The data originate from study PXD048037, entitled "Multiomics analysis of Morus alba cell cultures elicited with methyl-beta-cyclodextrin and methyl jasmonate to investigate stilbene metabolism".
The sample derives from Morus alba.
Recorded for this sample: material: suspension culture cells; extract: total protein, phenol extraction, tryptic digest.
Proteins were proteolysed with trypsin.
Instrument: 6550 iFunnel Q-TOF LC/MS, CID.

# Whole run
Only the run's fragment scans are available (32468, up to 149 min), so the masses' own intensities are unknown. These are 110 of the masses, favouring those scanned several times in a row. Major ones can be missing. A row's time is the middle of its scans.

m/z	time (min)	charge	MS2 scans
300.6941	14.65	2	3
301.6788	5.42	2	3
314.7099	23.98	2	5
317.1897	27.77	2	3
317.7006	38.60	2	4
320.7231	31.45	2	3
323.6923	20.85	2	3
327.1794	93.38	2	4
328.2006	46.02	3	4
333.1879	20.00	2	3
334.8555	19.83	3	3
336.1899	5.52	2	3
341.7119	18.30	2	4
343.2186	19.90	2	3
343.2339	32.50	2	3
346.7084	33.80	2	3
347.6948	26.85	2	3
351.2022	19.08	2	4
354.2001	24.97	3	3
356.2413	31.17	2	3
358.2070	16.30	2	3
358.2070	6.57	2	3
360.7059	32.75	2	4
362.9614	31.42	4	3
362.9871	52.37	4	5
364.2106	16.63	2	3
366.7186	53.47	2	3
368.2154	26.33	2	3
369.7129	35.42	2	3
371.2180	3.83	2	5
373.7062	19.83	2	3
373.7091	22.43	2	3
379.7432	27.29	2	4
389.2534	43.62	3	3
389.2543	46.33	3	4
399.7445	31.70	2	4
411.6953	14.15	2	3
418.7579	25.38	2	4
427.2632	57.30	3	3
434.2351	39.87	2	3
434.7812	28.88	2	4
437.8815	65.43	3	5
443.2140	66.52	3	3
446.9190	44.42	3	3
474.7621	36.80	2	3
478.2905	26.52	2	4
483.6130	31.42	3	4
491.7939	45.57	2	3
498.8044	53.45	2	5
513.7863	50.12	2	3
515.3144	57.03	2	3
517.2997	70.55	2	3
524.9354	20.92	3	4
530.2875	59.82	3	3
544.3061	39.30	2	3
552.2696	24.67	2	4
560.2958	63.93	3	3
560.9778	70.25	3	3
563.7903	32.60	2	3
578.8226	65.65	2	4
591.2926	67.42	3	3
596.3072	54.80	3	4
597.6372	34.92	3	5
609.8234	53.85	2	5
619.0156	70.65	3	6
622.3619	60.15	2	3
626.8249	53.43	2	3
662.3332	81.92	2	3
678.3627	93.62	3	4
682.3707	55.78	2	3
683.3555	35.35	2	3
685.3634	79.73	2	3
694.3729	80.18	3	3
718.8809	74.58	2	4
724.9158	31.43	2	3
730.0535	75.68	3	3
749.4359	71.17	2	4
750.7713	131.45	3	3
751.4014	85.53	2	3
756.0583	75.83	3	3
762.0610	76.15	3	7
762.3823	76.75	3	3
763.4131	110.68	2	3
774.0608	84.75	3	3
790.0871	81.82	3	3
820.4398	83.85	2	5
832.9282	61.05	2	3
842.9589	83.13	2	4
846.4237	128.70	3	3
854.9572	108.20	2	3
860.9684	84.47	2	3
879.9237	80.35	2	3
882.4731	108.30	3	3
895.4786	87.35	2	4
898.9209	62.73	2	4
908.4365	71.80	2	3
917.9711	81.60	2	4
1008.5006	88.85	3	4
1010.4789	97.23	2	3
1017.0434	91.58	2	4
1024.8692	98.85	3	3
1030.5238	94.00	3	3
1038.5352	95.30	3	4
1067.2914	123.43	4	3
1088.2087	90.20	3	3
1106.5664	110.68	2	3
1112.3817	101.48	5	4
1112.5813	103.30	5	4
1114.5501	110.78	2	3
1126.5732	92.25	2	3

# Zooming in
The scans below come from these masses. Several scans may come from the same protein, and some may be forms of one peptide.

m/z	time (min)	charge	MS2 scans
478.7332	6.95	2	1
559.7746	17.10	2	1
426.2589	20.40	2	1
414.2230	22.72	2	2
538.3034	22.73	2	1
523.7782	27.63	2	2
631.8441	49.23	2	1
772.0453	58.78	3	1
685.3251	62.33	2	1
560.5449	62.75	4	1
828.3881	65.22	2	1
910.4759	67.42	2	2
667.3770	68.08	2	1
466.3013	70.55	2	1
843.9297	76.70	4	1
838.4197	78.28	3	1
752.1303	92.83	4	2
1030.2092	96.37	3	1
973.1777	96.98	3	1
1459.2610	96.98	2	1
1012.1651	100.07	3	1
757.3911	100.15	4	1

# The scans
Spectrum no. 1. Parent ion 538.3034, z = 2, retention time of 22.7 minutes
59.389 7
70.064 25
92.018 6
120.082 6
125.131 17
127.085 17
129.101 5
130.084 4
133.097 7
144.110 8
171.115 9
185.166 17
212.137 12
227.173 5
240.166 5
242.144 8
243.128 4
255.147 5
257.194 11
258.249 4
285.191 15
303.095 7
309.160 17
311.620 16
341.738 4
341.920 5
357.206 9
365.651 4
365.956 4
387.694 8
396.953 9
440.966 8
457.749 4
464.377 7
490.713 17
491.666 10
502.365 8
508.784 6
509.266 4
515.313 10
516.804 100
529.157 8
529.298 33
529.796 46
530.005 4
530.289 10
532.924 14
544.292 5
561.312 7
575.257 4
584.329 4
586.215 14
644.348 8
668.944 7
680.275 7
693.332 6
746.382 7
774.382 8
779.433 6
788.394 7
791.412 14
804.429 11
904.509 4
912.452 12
Fragment matches: P immonium (70.064); F immonium (120.082); a1 (144.110); y2-NH3 (255.147); a2 (257.194); b2 (285.191); y6-NH3++ (387.694); y4 (515.313); precursor-H2O++ (529.298); precursor-NH3++ (529.796); b4 (561.312); y5 (644.348); y6-NH3 (774.382); y6 (791.412); b6 (804.429); y7 (904.509)
Best candidate: K(+43.01)LFESRPR (confidence 0.90)

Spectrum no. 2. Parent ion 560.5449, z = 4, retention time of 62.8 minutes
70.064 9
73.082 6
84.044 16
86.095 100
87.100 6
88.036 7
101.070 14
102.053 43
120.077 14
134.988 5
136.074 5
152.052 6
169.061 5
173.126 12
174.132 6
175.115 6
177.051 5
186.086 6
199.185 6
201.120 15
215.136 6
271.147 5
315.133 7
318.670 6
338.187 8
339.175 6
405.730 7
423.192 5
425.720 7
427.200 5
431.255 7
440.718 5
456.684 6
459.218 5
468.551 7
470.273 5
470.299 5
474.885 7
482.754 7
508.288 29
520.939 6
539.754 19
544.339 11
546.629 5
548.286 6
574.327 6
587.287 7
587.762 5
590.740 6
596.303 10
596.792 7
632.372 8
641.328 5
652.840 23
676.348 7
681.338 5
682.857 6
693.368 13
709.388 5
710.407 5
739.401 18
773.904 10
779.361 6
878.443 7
Fragment matches: E-H2O immonium (84.044); L/I immonium (86.095); L/I immonium iso1 (87.100); Q immonium (101.070); a1 (102.053); Y immonium (136.074); y1 (175.115); GQ internal (186.086); a2 (201.120); y2 (338.187); y4 (508.288); b9++ (539.754); b10-H2O++ (587.287); b10++ (596.303); b11++ (652.840); y6-NH3 (676.348); y6 (693.368); b12++ (709.388); b13++ (773.904)
Best candidate: EVHYNQHGLLLLEGQGIYR (confidence 0.90)

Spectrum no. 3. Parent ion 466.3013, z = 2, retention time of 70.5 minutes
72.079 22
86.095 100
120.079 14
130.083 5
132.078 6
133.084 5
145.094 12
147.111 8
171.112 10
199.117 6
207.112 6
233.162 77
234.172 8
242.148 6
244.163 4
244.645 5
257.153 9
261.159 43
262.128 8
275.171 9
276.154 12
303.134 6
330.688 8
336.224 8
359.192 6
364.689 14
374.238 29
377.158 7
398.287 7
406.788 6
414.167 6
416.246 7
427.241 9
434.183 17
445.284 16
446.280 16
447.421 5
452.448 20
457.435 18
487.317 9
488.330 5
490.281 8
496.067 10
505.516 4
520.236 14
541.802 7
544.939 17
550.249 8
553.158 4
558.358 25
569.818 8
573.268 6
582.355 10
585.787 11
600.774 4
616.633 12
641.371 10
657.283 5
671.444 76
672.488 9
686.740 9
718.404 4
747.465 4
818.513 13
Fragment matches: L/I immonium (86.095); F immonium (120.079); y1 (147.111); IG internal (171.112); a2 (233.162); LQ internal (242.148); b2 (261.159); y2 (275.171); y6++ (336.224); b3 (374.238); y4 (445.284); y5 (558.358); y6 (671.444); y7 (818.513)
Best candidate: LFLIGLQK (confidence 0.50); LFLLGLQK (confidence 0.50)
Mass alone cannot separate the I and L versions.

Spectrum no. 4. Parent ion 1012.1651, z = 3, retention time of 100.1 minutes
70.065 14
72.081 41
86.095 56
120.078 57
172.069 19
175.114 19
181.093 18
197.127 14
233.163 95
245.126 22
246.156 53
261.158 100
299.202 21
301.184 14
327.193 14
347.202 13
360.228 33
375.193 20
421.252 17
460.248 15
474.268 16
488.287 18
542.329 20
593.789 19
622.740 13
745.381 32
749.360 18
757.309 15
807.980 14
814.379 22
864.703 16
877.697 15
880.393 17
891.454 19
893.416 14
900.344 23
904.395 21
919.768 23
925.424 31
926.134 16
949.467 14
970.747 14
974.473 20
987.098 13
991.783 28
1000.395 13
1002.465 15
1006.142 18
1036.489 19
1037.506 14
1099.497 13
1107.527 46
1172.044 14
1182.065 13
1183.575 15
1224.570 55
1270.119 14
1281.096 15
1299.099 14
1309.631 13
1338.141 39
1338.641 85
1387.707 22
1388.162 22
Fragment matches: V immonium (72.081); L/I immonium (86.095); F immonium (120.078); y3++ (181.093); a2 (233.163); y2 (246.156); b2 (261.158); b3 (360.228); y4 (460.248); b5 (474.268); y7 (745.381); y14++ (749.360); y9 (949.467); precursor-H2O+++ (1006.142); y10 (1036.489); y21++ (1107.527); y22-H2O++ (1172.044); y11 (1183.575); y23++ (1224.570); y24++ (1281.096); y25++ (1309.631); y26++ (1338.141); y26++ iso1 (1338.641)
Best candidate: LFVGGLSFGTDDQSLKDAFSGFGEVVDAR (confidence 0.99)

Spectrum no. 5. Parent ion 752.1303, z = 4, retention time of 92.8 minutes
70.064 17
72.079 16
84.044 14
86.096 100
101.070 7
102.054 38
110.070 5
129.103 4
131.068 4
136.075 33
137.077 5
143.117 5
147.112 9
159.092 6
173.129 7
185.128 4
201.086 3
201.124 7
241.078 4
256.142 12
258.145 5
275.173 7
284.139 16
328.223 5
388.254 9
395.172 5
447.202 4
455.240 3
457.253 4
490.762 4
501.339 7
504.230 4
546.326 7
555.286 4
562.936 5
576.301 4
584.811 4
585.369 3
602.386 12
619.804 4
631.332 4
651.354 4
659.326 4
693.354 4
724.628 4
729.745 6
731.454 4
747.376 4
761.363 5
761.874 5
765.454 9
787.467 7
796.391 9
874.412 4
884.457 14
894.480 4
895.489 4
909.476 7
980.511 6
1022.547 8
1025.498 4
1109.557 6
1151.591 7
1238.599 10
Fragment matches: P immonium (70.064); V immonium (72.079); E-H2O immonium (84.044); L/I immonium (86.096); Q immonium (101.070); E immonium (102.054); H immonium (110.070); y1-H2O (129.103); Y immonium (136.075); Y immonium iso1 (137.077); y1 (147.112); W immonium (159.092); IA internal (185.128); AE internal (201.086); PW-CO internal (256.142); y2-NH3 (258.145); y2 (275.173); PW internal (284.139); TLL internal (328.223); y3 (388.254); PWY internal (447.202); b8++ (455.240); b9++ (490.762); y4 (501.339); b10++ (555.286); y9++ (576.301); y5-NH3 (585.369); y5 (602.386); b11++ (619.804); b12-H2O++ (659.326); b13++ (761.363); y6 (765.454); b7 (796.391); y14++ (884.457); y7 (894.480); y7 iso1 (895.489); b8 (909.476); b9 (980.511); y8 (1022.547); b10 (1109.557); y9 (1151.591); b11 (1238.599)
Best candidate: IFSHPDVIAEEPWYGIEQEYTLLQK (confidence 0.99)

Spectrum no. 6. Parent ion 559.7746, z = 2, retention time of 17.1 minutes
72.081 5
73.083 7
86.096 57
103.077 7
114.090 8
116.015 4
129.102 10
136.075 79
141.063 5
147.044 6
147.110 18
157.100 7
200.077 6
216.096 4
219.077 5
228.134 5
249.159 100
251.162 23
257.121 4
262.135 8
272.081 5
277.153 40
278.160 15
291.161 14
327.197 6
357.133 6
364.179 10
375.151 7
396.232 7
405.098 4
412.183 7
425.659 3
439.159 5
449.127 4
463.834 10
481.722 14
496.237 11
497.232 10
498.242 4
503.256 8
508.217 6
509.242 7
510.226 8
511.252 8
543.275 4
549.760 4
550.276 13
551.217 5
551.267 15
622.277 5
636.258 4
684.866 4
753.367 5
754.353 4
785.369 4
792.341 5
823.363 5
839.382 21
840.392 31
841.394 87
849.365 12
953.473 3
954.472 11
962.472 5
Fragment matches: V immonium (72.081); L/I immonium (86.096); a2 (129.102); y1 (147.110); b2 (157.100); GLG internal (228.134); y3 (291.161); b4 (327.197); b5-H2O (396.232); y10++ (481.722); y5 (503.256); y11++ (510.226); precursor-NH3++ (551.267); y8 (792.341); y9 (849.365)
Best candidate: VGLGSSDPDSGK (confidence 0.90)

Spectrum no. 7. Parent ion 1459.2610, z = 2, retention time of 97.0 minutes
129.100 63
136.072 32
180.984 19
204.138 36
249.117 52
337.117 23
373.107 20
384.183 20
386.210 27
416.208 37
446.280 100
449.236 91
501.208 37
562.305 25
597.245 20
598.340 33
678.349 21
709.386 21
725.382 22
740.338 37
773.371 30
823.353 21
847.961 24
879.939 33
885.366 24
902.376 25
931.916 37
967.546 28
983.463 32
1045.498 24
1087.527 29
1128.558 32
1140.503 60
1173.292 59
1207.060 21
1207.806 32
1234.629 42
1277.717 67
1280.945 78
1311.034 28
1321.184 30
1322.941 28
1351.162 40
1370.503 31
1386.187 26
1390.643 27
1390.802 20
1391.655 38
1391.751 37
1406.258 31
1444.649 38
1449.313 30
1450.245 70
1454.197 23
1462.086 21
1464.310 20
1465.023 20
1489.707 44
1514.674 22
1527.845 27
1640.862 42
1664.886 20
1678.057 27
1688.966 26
Fragment matches: y1-H2O (129.100); y5 (449.236); b7 (740.338); b8-H2O (823.353); b11 (1140.503); y12 (1277.717); y25++ (1321.184); b26++ (1386.187); b13 (1390.643); y13 (1390.802); b13 iso1 (1391.655); precursor-H2O++ (1450.245); y14 (1527.845); y15 (1664.886)
Best candidate: YLGGDSFTLADLHHLPTIQYLLGSSAK (confidence 0.90)

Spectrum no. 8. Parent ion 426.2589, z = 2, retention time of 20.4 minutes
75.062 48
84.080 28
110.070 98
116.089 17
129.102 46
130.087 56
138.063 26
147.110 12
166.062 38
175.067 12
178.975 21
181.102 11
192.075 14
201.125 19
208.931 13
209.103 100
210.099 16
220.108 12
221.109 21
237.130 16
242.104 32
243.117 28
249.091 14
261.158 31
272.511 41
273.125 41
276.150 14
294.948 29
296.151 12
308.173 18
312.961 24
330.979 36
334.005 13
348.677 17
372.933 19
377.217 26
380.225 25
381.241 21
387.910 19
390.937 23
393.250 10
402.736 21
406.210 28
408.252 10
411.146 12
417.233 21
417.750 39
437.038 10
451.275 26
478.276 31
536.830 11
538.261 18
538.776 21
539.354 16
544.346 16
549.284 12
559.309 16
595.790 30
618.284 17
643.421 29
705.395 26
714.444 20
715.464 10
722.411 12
Fragment matches: K-NH3 immonium (84.080); H immonium (110.070); y1-H2O (129.102); y1-NH3 (130.087); b2 (209.103); y2 (261.158); b3 (308.173); precursor-NH3++ (417.750); b5 (478.276); y5 (544.346); y6 (643.421); b7 (705.395); y7 (714.444)
Best candidate: HAVLGLNK (confidence 0.99)

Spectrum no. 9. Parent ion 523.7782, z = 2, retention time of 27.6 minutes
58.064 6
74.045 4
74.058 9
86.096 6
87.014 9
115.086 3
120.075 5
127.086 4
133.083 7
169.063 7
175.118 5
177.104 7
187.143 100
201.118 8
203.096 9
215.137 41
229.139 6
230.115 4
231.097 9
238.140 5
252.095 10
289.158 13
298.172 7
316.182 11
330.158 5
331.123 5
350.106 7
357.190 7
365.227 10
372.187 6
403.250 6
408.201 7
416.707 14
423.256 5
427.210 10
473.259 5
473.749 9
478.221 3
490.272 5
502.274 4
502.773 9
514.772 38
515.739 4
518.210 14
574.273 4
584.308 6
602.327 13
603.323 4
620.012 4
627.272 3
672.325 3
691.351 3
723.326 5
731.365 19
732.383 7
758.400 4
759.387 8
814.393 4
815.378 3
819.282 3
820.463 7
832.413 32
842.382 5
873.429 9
Fragment matches: L/I immonium (86.096); y1 (175.118); a2 (187.143); b2 (215.137); TE internal (231.097); y2 (289.158); b3-H2O (298.172); b3 (316.182); y7-NH3++ (408.201); y7++ (416.707); y8++ (473.259); precursor-H2O++ (514.772); b5 (574.273); y5-H2O (584.308); y5 (602.327); y6 (731.365); b7 (758.400); y7-H2O (814.393); y7-NH3 (815.378); y7 (832.413)
Best candidate: TLTEEALNR (confidence 0.99)

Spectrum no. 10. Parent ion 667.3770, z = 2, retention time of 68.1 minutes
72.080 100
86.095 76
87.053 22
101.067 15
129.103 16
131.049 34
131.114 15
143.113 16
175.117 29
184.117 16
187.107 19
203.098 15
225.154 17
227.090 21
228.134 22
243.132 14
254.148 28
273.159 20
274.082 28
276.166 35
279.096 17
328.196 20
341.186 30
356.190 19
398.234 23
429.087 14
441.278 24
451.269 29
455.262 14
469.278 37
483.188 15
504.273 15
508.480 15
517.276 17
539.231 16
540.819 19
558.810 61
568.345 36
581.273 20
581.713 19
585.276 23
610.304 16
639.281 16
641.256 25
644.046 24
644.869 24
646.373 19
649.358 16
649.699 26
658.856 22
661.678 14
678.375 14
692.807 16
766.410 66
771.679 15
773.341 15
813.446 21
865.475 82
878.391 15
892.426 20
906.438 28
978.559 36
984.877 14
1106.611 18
Fragment matches: V immonium (72.080); L/I immonium (86.095); y1 (175.117); b3 (228.134); a5 (328.196); b5 (356.190); a6 (441.278); b6-H2O (451.269); b6 (469.278); y4 (504.273); b7 (568.345); precursor-NH3++ (658.856); y6 (766.410); y7 (865.475); y8 (978.559); y10 (1106.611)
Best candidate: GAVGALVVYD(+14.02)ISR (confidence 0.85); something else (confidence 0.15)

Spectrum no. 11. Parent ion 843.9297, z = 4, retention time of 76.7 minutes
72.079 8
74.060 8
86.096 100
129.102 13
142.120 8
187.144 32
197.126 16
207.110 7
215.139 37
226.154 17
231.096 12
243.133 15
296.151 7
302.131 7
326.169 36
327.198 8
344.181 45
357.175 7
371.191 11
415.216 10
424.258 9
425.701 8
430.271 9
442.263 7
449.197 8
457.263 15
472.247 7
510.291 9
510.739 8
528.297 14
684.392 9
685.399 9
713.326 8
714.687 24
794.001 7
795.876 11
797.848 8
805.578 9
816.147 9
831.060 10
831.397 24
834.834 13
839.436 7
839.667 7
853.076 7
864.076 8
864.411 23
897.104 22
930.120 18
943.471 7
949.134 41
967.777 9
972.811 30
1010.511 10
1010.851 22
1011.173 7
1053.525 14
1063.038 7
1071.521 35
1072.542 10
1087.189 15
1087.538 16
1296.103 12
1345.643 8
Fragment matches: nothing assigned
Best candidate: unassigned

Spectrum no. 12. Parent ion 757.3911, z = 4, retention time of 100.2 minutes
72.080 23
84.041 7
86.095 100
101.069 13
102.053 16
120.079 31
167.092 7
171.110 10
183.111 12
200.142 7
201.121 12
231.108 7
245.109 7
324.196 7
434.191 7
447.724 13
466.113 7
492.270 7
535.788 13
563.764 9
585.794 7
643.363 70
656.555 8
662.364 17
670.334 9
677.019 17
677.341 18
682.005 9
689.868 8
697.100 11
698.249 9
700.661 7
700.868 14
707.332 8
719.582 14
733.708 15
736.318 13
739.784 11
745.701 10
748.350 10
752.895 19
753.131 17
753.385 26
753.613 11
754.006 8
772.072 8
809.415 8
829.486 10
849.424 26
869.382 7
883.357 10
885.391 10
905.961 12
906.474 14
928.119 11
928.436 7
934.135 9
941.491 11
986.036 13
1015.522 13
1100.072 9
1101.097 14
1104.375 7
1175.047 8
Fragment matches: V immonium (72.080); L/I immonium (86.095); F immonium (120.079); a2 (200.142); y5 (662.364); y17+++ (677.019); y11++ (689.868); y19+++ (733.708); precursor-NH3++++ (753.131); precursor-NH3++++ iso1 (753.385); y14++ (849.424); b8 (885.391); y15++ (905.961); y16++ (941.491); y19++ (1100.072)
Best candidate: QVEDNELGLFAIFDGHLSHEIPNYLR (confidence 0.90)

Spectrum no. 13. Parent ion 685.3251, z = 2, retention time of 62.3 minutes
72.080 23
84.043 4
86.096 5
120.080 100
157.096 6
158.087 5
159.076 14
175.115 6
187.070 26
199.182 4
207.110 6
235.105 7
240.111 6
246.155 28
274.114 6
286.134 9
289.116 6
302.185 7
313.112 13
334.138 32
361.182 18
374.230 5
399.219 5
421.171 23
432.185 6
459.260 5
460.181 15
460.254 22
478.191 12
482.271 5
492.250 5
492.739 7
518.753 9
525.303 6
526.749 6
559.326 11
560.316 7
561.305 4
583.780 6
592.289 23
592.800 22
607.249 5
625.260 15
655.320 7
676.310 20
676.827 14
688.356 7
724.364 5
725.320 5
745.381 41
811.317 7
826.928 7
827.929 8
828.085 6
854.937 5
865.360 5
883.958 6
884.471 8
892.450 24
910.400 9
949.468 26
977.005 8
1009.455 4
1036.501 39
Compared with scan 4, the neutral mass is about 1664.84 Da lighter. The peaks in common include that scan's y2, y4, y7, y9 and y10.
Fragment matches: V immonium (72.080); E-H2O immonium (84.043); F immonium (120.080); a2 (159.076); b2 (187.070); FS-CO internal (207.110); FS internal (235.105); y2 (246.155); b3 (334.138); y3 (361.182); b4 (421.171); b5-H2O (460.181); y4 (460.254); b5 (478.191); y10++ (518.753); y11-NH3++ (583.780); y11++ (592.289); b6-H2O (607.249); b6 (625.260); precursor-H2O++ (676.310); y6 (688.356); y7 (745.381); b8 (811.317); y8 (892.450); b9 (910.400); y9 (949.468); b10 (1009.455); y10 (1036.501)
Best candidate: DAFSGFGEVVDAR (confidence 0.99)

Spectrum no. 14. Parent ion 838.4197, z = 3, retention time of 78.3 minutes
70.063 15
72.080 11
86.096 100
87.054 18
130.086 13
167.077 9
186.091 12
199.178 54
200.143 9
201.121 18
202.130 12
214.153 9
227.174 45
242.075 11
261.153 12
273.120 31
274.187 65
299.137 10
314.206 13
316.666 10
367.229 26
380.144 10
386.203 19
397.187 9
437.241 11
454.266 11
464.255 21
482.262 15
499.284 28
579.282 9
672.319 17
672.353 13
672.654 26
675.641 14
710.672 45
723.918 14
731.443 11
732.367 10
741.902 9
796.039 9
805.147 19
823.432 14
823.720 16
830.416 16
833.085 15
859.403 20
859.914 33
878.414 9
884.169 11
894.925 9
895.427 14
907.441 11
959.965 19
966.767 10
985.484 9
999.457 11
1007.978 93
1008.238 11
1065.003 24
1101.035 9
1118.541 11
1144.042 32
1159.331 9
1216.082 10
Fragment matches: P immonium (70.063); V immonium (72.080); L/I immonium (86.096); N immonium (87.054); a2 (199.178); LS internal (201.121); b2 (227.174); SAN internal (273.120); y2 (274.187); b3 (314.206); y5++ (316.666); b4-H2O (367.229); LSAN internal (386.203); b5-NH3 (482.262); b5 (499.284); y14++ (859.403); y7 (878.414); y15++ (894.925); y15++ iso1 (895.427); y17-NH3++ (999.457); y17++ (1007.978); y18++ (1065.003); y20++ (1144.042)
Best candidate: ILSANPEAPLNIEC(+57.02)LMDDKDVR (confidence 0.90)

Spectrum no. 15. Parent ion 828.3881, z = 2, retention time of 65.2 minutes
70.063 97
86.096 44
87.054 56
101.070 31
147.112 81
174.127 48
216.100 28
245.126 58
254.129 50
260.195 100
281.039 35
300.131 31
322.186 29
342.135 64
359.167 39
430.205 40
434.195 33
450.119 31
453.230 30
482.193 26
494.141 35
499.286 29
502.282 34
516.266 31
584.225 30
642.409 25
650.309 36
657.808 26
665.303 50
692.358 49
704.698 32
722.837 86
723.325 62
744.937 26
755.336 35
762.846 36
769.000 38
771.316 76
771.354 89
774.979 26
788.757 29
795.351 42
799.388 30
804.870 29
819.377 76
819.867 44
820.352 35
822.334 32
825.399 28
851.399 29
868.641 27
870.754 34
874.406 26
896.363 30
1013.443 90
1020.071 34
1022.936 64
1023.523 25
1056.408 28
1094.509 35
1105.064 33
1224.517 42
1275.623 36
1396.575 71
Fragment matches: P immonium (70.063); L/I immonium (86.096); a1 (87.054); Q immonium (101.070); y1 (147.112); y2 (260.195); b3-NH3 (342.135); b3 (359.167); PFGQ internal (430.205); y13++ (722.837); y14-NH3++ (762.846); y14++ (771.354); precursor-H2O++ (819.377); precursor-NH3++ (819.867); y9 (1013.443); y10-H2O (1094.509); b11 (1224.517); b13 (1396.575)
Best candidate: NPFGQVPAFEDGDLK with a sodium ion in place of a proton (+21.982 Da); the site is not settled (confidence 0.90)

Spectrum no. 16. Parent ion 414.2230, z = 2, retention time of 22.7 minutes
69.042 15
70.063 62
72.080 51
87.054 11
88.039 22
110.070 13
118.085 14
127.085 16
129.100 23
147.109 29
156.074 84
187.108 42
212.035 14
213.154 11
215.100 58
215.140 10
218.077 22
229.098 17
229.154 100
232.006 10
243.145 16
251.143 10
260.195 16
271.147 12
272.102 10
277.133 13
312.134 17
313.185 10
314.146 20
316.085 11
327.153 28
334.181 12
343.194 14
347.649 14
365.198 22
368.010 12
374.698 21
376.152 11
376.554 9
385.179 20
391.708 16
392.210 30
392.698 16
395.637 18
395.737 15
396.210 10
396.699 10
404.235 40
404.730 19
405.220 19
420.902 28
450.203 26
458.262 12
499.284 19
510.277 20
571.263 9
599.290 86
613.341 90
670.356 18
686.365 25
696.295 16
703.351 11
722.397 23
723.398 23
Fragment matches: P immonium (70.063); V immonium (72.080); N immonium (87.054); a1 (88.039); a2 (187.108); b2 (215.100); y2 (229.154); y3 (343.194); precursor-H2O++ (405.220); b5 (599.290); y5 (613.341)
Best candidate: DVNRNPL (confidence 0.50); something else (confidence 0.50)

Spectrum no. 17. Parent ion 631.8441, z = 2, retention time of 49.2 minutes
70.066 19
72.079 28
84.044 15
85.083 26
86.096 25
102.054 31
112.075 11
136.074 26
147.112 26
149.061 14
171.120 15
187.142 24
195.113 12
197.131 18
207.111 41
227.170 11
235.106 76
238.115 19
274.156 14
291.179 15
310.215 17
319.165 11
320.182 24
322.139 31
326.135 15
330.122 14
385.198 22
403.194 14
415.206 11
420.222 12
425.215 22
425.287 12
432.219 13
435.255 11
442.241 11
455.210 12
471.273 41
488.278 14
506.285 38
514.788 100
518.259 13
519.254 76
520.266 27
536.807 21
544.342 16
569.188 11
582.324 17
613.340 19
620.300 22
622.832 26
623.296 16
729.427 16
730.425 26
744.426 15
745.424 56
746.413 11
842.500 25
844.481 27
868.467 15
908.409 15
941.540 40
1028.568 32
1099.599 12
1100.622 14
Fragment matches: P immonium (70.066); V immonium (72.079); L/I immonium (86.096); Y immonium (136.074); a2 (207.111); b2 (235.106); b3 (322.139); y4 (432.219); y9++ (471.273); y10++ (514.788); b5 (518.259); y5 (519.254); b6-H2O (613.340); precursor-H2O++ (622.832); b7 (744.426); y7 (745.424); y8 (844.481); y9 (941.540); y10 (1028.568); y11 (1099.599)
Best candidate: YASPVLLSADAR (confidence 0.99)

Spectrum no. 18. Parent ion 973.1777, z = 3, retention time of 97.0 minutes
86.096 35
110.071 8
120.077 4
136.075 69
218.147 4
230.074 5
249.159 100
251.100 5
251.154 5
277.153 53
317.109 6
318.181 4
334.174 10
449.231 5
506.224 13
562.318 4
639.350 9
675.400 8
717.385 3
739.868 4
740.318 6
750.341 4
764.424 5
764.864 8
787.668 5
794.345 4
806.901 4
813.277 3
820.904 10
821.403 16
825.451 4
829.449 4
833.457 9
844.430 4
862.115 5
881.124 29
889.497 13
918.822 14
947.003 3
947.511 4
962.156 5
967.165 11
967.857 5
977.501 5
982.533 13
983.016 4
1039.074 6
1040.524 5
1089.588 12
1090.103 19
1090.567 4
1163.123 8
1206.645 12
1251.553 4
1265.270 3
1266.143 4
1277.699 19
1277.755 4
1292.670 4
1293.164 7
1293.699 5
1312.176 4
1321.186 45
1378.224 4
The same neutral mass as scan 7, at another charge and at about the same time. Shared peaks include that scan's y5, y12 and y25++.
Fragment matches: L/I immonium (86.096); H immonium (110.071); Y immonium (136.075); y2 (218.147); GGD internal (230.074); a2 (249.159); b2 (277.153); GGDS internal (317.109); b3 (334.174); y5 (449.231); b5 (506.224); y6 (562.318); y12++ (639.350); y7 (675.400); b7 (740.318); y14++ (764.424); b15++ (820.904); b15++ iso1 (821.403); y24+++ (862.115); y25+++ (881.124); y16++ (889.497); y17++ (947.003); y17++ iso1 (947.511); precursor-H2O+++ (967.165); y18++ (982.533); y19++ (1039.074); b19++ (1040.524); y20++ (1089.588); y21++ (1163.123); y22++ (1206.645); y12 (1277.699); y24++ (1292.670); y24++ iso1 (1293.164); y25-H2O++ (1312.176); y25++ (1321.186)
Best candidate: YLGGDSFTLADLHHLPTIQYLLGSSAK (confidence 0.99)

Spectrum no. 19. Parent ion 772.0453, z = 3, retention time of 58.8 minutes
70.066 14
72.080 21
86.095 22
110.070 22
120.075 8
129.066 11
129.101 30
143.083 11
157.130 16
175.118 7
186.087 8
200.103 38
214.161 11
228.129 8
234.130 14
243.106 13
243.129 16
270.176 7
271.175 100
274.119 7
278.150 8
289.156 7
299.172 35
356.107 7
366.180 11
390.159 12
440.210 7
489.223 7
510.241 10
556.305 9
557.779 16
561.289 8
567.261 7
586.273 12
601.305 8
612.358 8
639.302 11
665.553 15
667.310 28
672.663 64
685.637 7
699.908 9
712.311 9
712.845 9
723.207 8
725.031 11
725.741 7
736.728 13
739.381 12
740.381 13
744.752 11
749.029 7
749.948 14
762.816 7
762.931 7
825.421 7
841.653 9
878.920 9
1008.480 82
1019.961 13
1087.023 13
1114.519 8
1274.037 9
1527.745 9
Fragment matches: P immonium (70.066); V immonium (72.080); L/I immonium (86.095); H immonium (110.070); b2 (143.083); y1 (175.118); b3 (200.103); a4 (271.175); y2 (289.156); b4 (299.172); EVH internal (366.180); y4 (567.261); y11++ (639.302); PYEVHI internal (739.381); y17++ (1008.480); y10 (1114.519); y13 (1527.745)
Best candidate: AAGVPYEVHIYPGNAHAFMNR (confidence 0.90)

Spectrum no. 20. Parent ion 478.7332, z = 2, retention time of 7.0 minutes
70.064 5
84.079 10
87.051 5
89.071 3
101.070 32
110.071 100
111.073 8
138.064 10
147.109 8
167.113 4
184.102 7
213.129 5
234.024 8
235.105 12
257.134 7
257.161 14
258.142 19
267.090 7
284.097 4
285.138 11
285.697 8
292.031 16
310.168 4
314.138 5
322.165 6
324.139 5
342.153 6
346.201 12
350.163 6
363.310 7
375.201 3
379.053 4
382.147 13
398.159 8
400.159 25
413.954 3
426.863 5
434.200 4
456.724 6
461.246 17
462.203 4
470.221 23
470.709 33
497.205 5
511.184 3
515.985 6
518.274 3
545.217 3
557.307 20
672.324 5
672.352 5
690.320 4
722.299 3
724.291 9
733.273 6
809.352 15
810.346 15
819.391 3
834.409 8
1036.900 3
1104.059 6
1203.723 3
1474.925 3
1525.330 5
Fragment matches: P immonium (70.064); K-NH3 immonium (84.079); Q immonium (101.070); H immonium (110.071); H immonium iso1 (111.073); y1 (147.109); a2 (257.134); y2-NH3 (258.142); y3 (346.201); b3-H2O (382.147); b3 (400.159); precursor-NH3++ (470.221); b4 (497.205); y5 (557.307); y6 (672.324); b7 (810.346); y7 (819.391)
Best candidate: HFDPNAQK (confidence 0.99)

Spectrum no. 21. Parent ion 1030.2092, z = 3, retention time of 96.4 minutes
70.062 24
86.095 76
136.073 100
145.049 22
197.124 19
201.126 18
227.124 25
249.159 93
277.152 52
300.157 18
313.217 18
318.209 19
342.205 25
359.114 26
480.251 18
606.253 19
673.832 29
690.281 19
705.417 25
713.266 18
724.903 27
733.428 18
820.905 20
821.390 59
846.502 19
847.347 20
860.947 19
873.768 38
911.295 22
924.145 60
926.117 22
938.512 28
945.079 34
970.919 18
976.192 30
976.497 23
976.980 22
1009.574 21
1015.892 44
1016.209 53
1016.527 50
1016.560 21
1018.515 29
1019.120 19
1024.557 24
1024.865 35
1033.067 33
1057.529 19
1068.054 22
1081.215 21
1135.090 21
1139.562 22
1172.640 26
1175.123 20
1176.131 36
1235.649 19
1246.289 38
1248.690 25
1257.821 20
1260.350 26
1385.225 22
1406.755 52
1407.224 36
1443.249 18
Fragment matches: nothing assigned
Best candidate: no confident match

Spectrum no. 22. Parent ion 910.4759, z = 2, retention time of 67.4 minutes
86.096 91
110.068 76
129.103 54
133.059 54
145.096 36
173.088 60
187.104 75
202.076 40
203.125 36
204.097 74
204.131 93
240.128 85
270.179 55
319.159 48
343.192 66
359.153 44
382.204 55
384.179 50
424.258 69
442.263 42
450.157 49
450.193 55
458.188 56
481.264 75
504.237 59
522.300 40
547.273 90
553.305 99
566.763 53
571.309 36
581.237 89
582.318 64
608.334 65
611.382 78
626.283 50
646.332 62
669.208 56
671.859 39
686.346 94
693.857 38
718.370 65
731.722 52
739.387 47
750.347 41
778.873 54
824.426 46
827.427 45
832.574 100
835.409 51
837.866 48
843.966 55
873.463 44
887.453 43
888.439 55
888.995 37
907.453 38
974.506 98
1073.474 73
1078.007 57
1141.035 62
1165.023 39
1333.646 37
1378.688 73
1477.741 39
Fragment matches: L/I immonium (86.096); y1-H2O (129.103); a2 (145.096); b2 (173.088); y2-NH3 (187.104); y2 (204.131); IGV internal (270.179); y3 (319.159); b4 (343.192); b5-H2O (424.258); b5 (442.263); y5 (547.273); b6-H2O (553.305); b6 (571.309); y6 (646.332); b7 (718.370); y13++ (739.387); y15++ (824.426); y8 (873.463); y9 (974.506); y12 (1378.688); y13 (1477.741)
Best candidate: ATIGVEFQTQVVDIDGK (confidence 0.99)

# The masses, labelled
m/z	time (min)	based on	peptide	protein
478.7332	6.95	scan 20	HFDPNAQK	glutathione transferase (W9QWQ9)
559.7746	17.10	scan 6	VGLGSSDPDSGK	protein-serine/threonine phosphatase (W9SHZ4)
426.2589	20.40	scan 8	HAVLGLNK	Xanthoxin dehydrogenase (W9RU72)
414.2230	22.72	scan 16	DVNRNPL (only a guess)	Cupin type-2 domain-containing protein (W9SG45), if the peptide is right
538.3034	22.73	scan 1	K(+43.01)LFESRPR	glutathione transferase (W9QWQ9)
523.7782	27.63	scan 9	TLTEEALNR	protein-serine/threonine phosphatase (W9SHZ4)
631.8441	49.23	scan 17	YASPVLLSADAR	Heat shock 70 kDa protein 15 (W9R6E1)
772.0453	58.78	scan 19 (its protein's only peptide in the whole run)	AAGVPYEVHIYPGNAHAFMNR	Dienelactone hydrolase domain-containing protein (W9QI13) (rests on one peptide)
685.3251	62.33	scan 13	DAFSGFGEVVDAR	Glycine-rich RNA-binding protein 2 (W9R7J8)
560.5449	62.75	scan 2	EVHYNQHGLLLLEGQGIYR	Cupin type-2 domain-containing protein (W9SG45)
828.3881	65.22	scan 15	NPFGQVPAFEDGDLK and a sodium ion in place of a proton (+21.982 Da), position not fixed by the fragments	glutathione transferase (W9QWQ9)
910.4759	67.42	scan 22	ATIGVEFQTQVVDIDGK	Ras-related protein RABA5c (W9RDQ1)
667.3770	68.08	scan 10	GAVGALVVYD(+14.02)ISR	Ras-related protein RABA5c (W9RDQ1)
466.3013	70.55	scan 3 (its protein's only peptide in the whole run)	LFLIGLQK (I or L uncertain)	Transcription factor (W9R6M0) (rests on one peptide)
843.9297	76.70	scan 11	no label	-
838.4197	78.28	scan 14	ILSANPEAPLNIEC(+57.02)LMDDKDVR	Heat shock 70 kDa protein 15 (W9R6E1)
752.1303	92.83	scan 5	IFSHPDVIAEEPWYGIEQEYTLLQK	Glutamine synthetase (W9SNP7)
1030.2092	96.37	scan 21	no label	-
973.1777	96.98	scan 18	YLGGDSFTLADLHHLPTIQYLLGSSAK	glutathione transferase (W9QWQ9)
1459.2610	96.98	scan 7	YLGGDSFTLADLHHLPTIQYLLGSSAK	glutathione transferase (W9QWQ9)
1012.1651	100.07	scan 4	LFVGGLSFGTDDQSLKDAFSGFGEVVDAR	Glycine-rich RNA-binding protein 2 (W9R7J8)
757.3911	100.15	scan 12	QVEDNELGLFAIFDGHLSHEIPNYLR	protein-serine/threonine phosphatase (W9SHZ4)

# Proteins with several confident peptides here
- Scans 1, 7, 15, 18 and 20: 4 peptides of glutathione transferase (L484_009075, W9QWQ9, Morus notabilis). These scans cover residues 50-64, 107-114 and 158-192 of its 223 residues.
- Scans 4 and 13: 2 peptides of Glycine-rich RNA-binding protein 2 (L484_002067, W9R7J8, Morus notabilis). These scans cover residues 38-66 of its 151 residues.
- Scans 6, 9 and 12: 3 peptides of protein-serine/threonine phosphatase (L484_009608, W9SHZ4, Morus notabilis). These scans cover residues 14-25, 59-84 and 261-269 of its 323 residues.
- Scans 10 and 22: 2 peptides of Ras-related protein RABA5c (L484_015836, W9RDQ1, Morus notabilis). These scans cover residues 42-58 and 83-95 of its 212 residues.
- Scans 14 and 17: 2 peptides of Heat shock 70 kDa protein 15 (L484_026175, W9R6E1, Morus notabilis). These scans cover residues 274-295 and 761-772 of its 860 residues.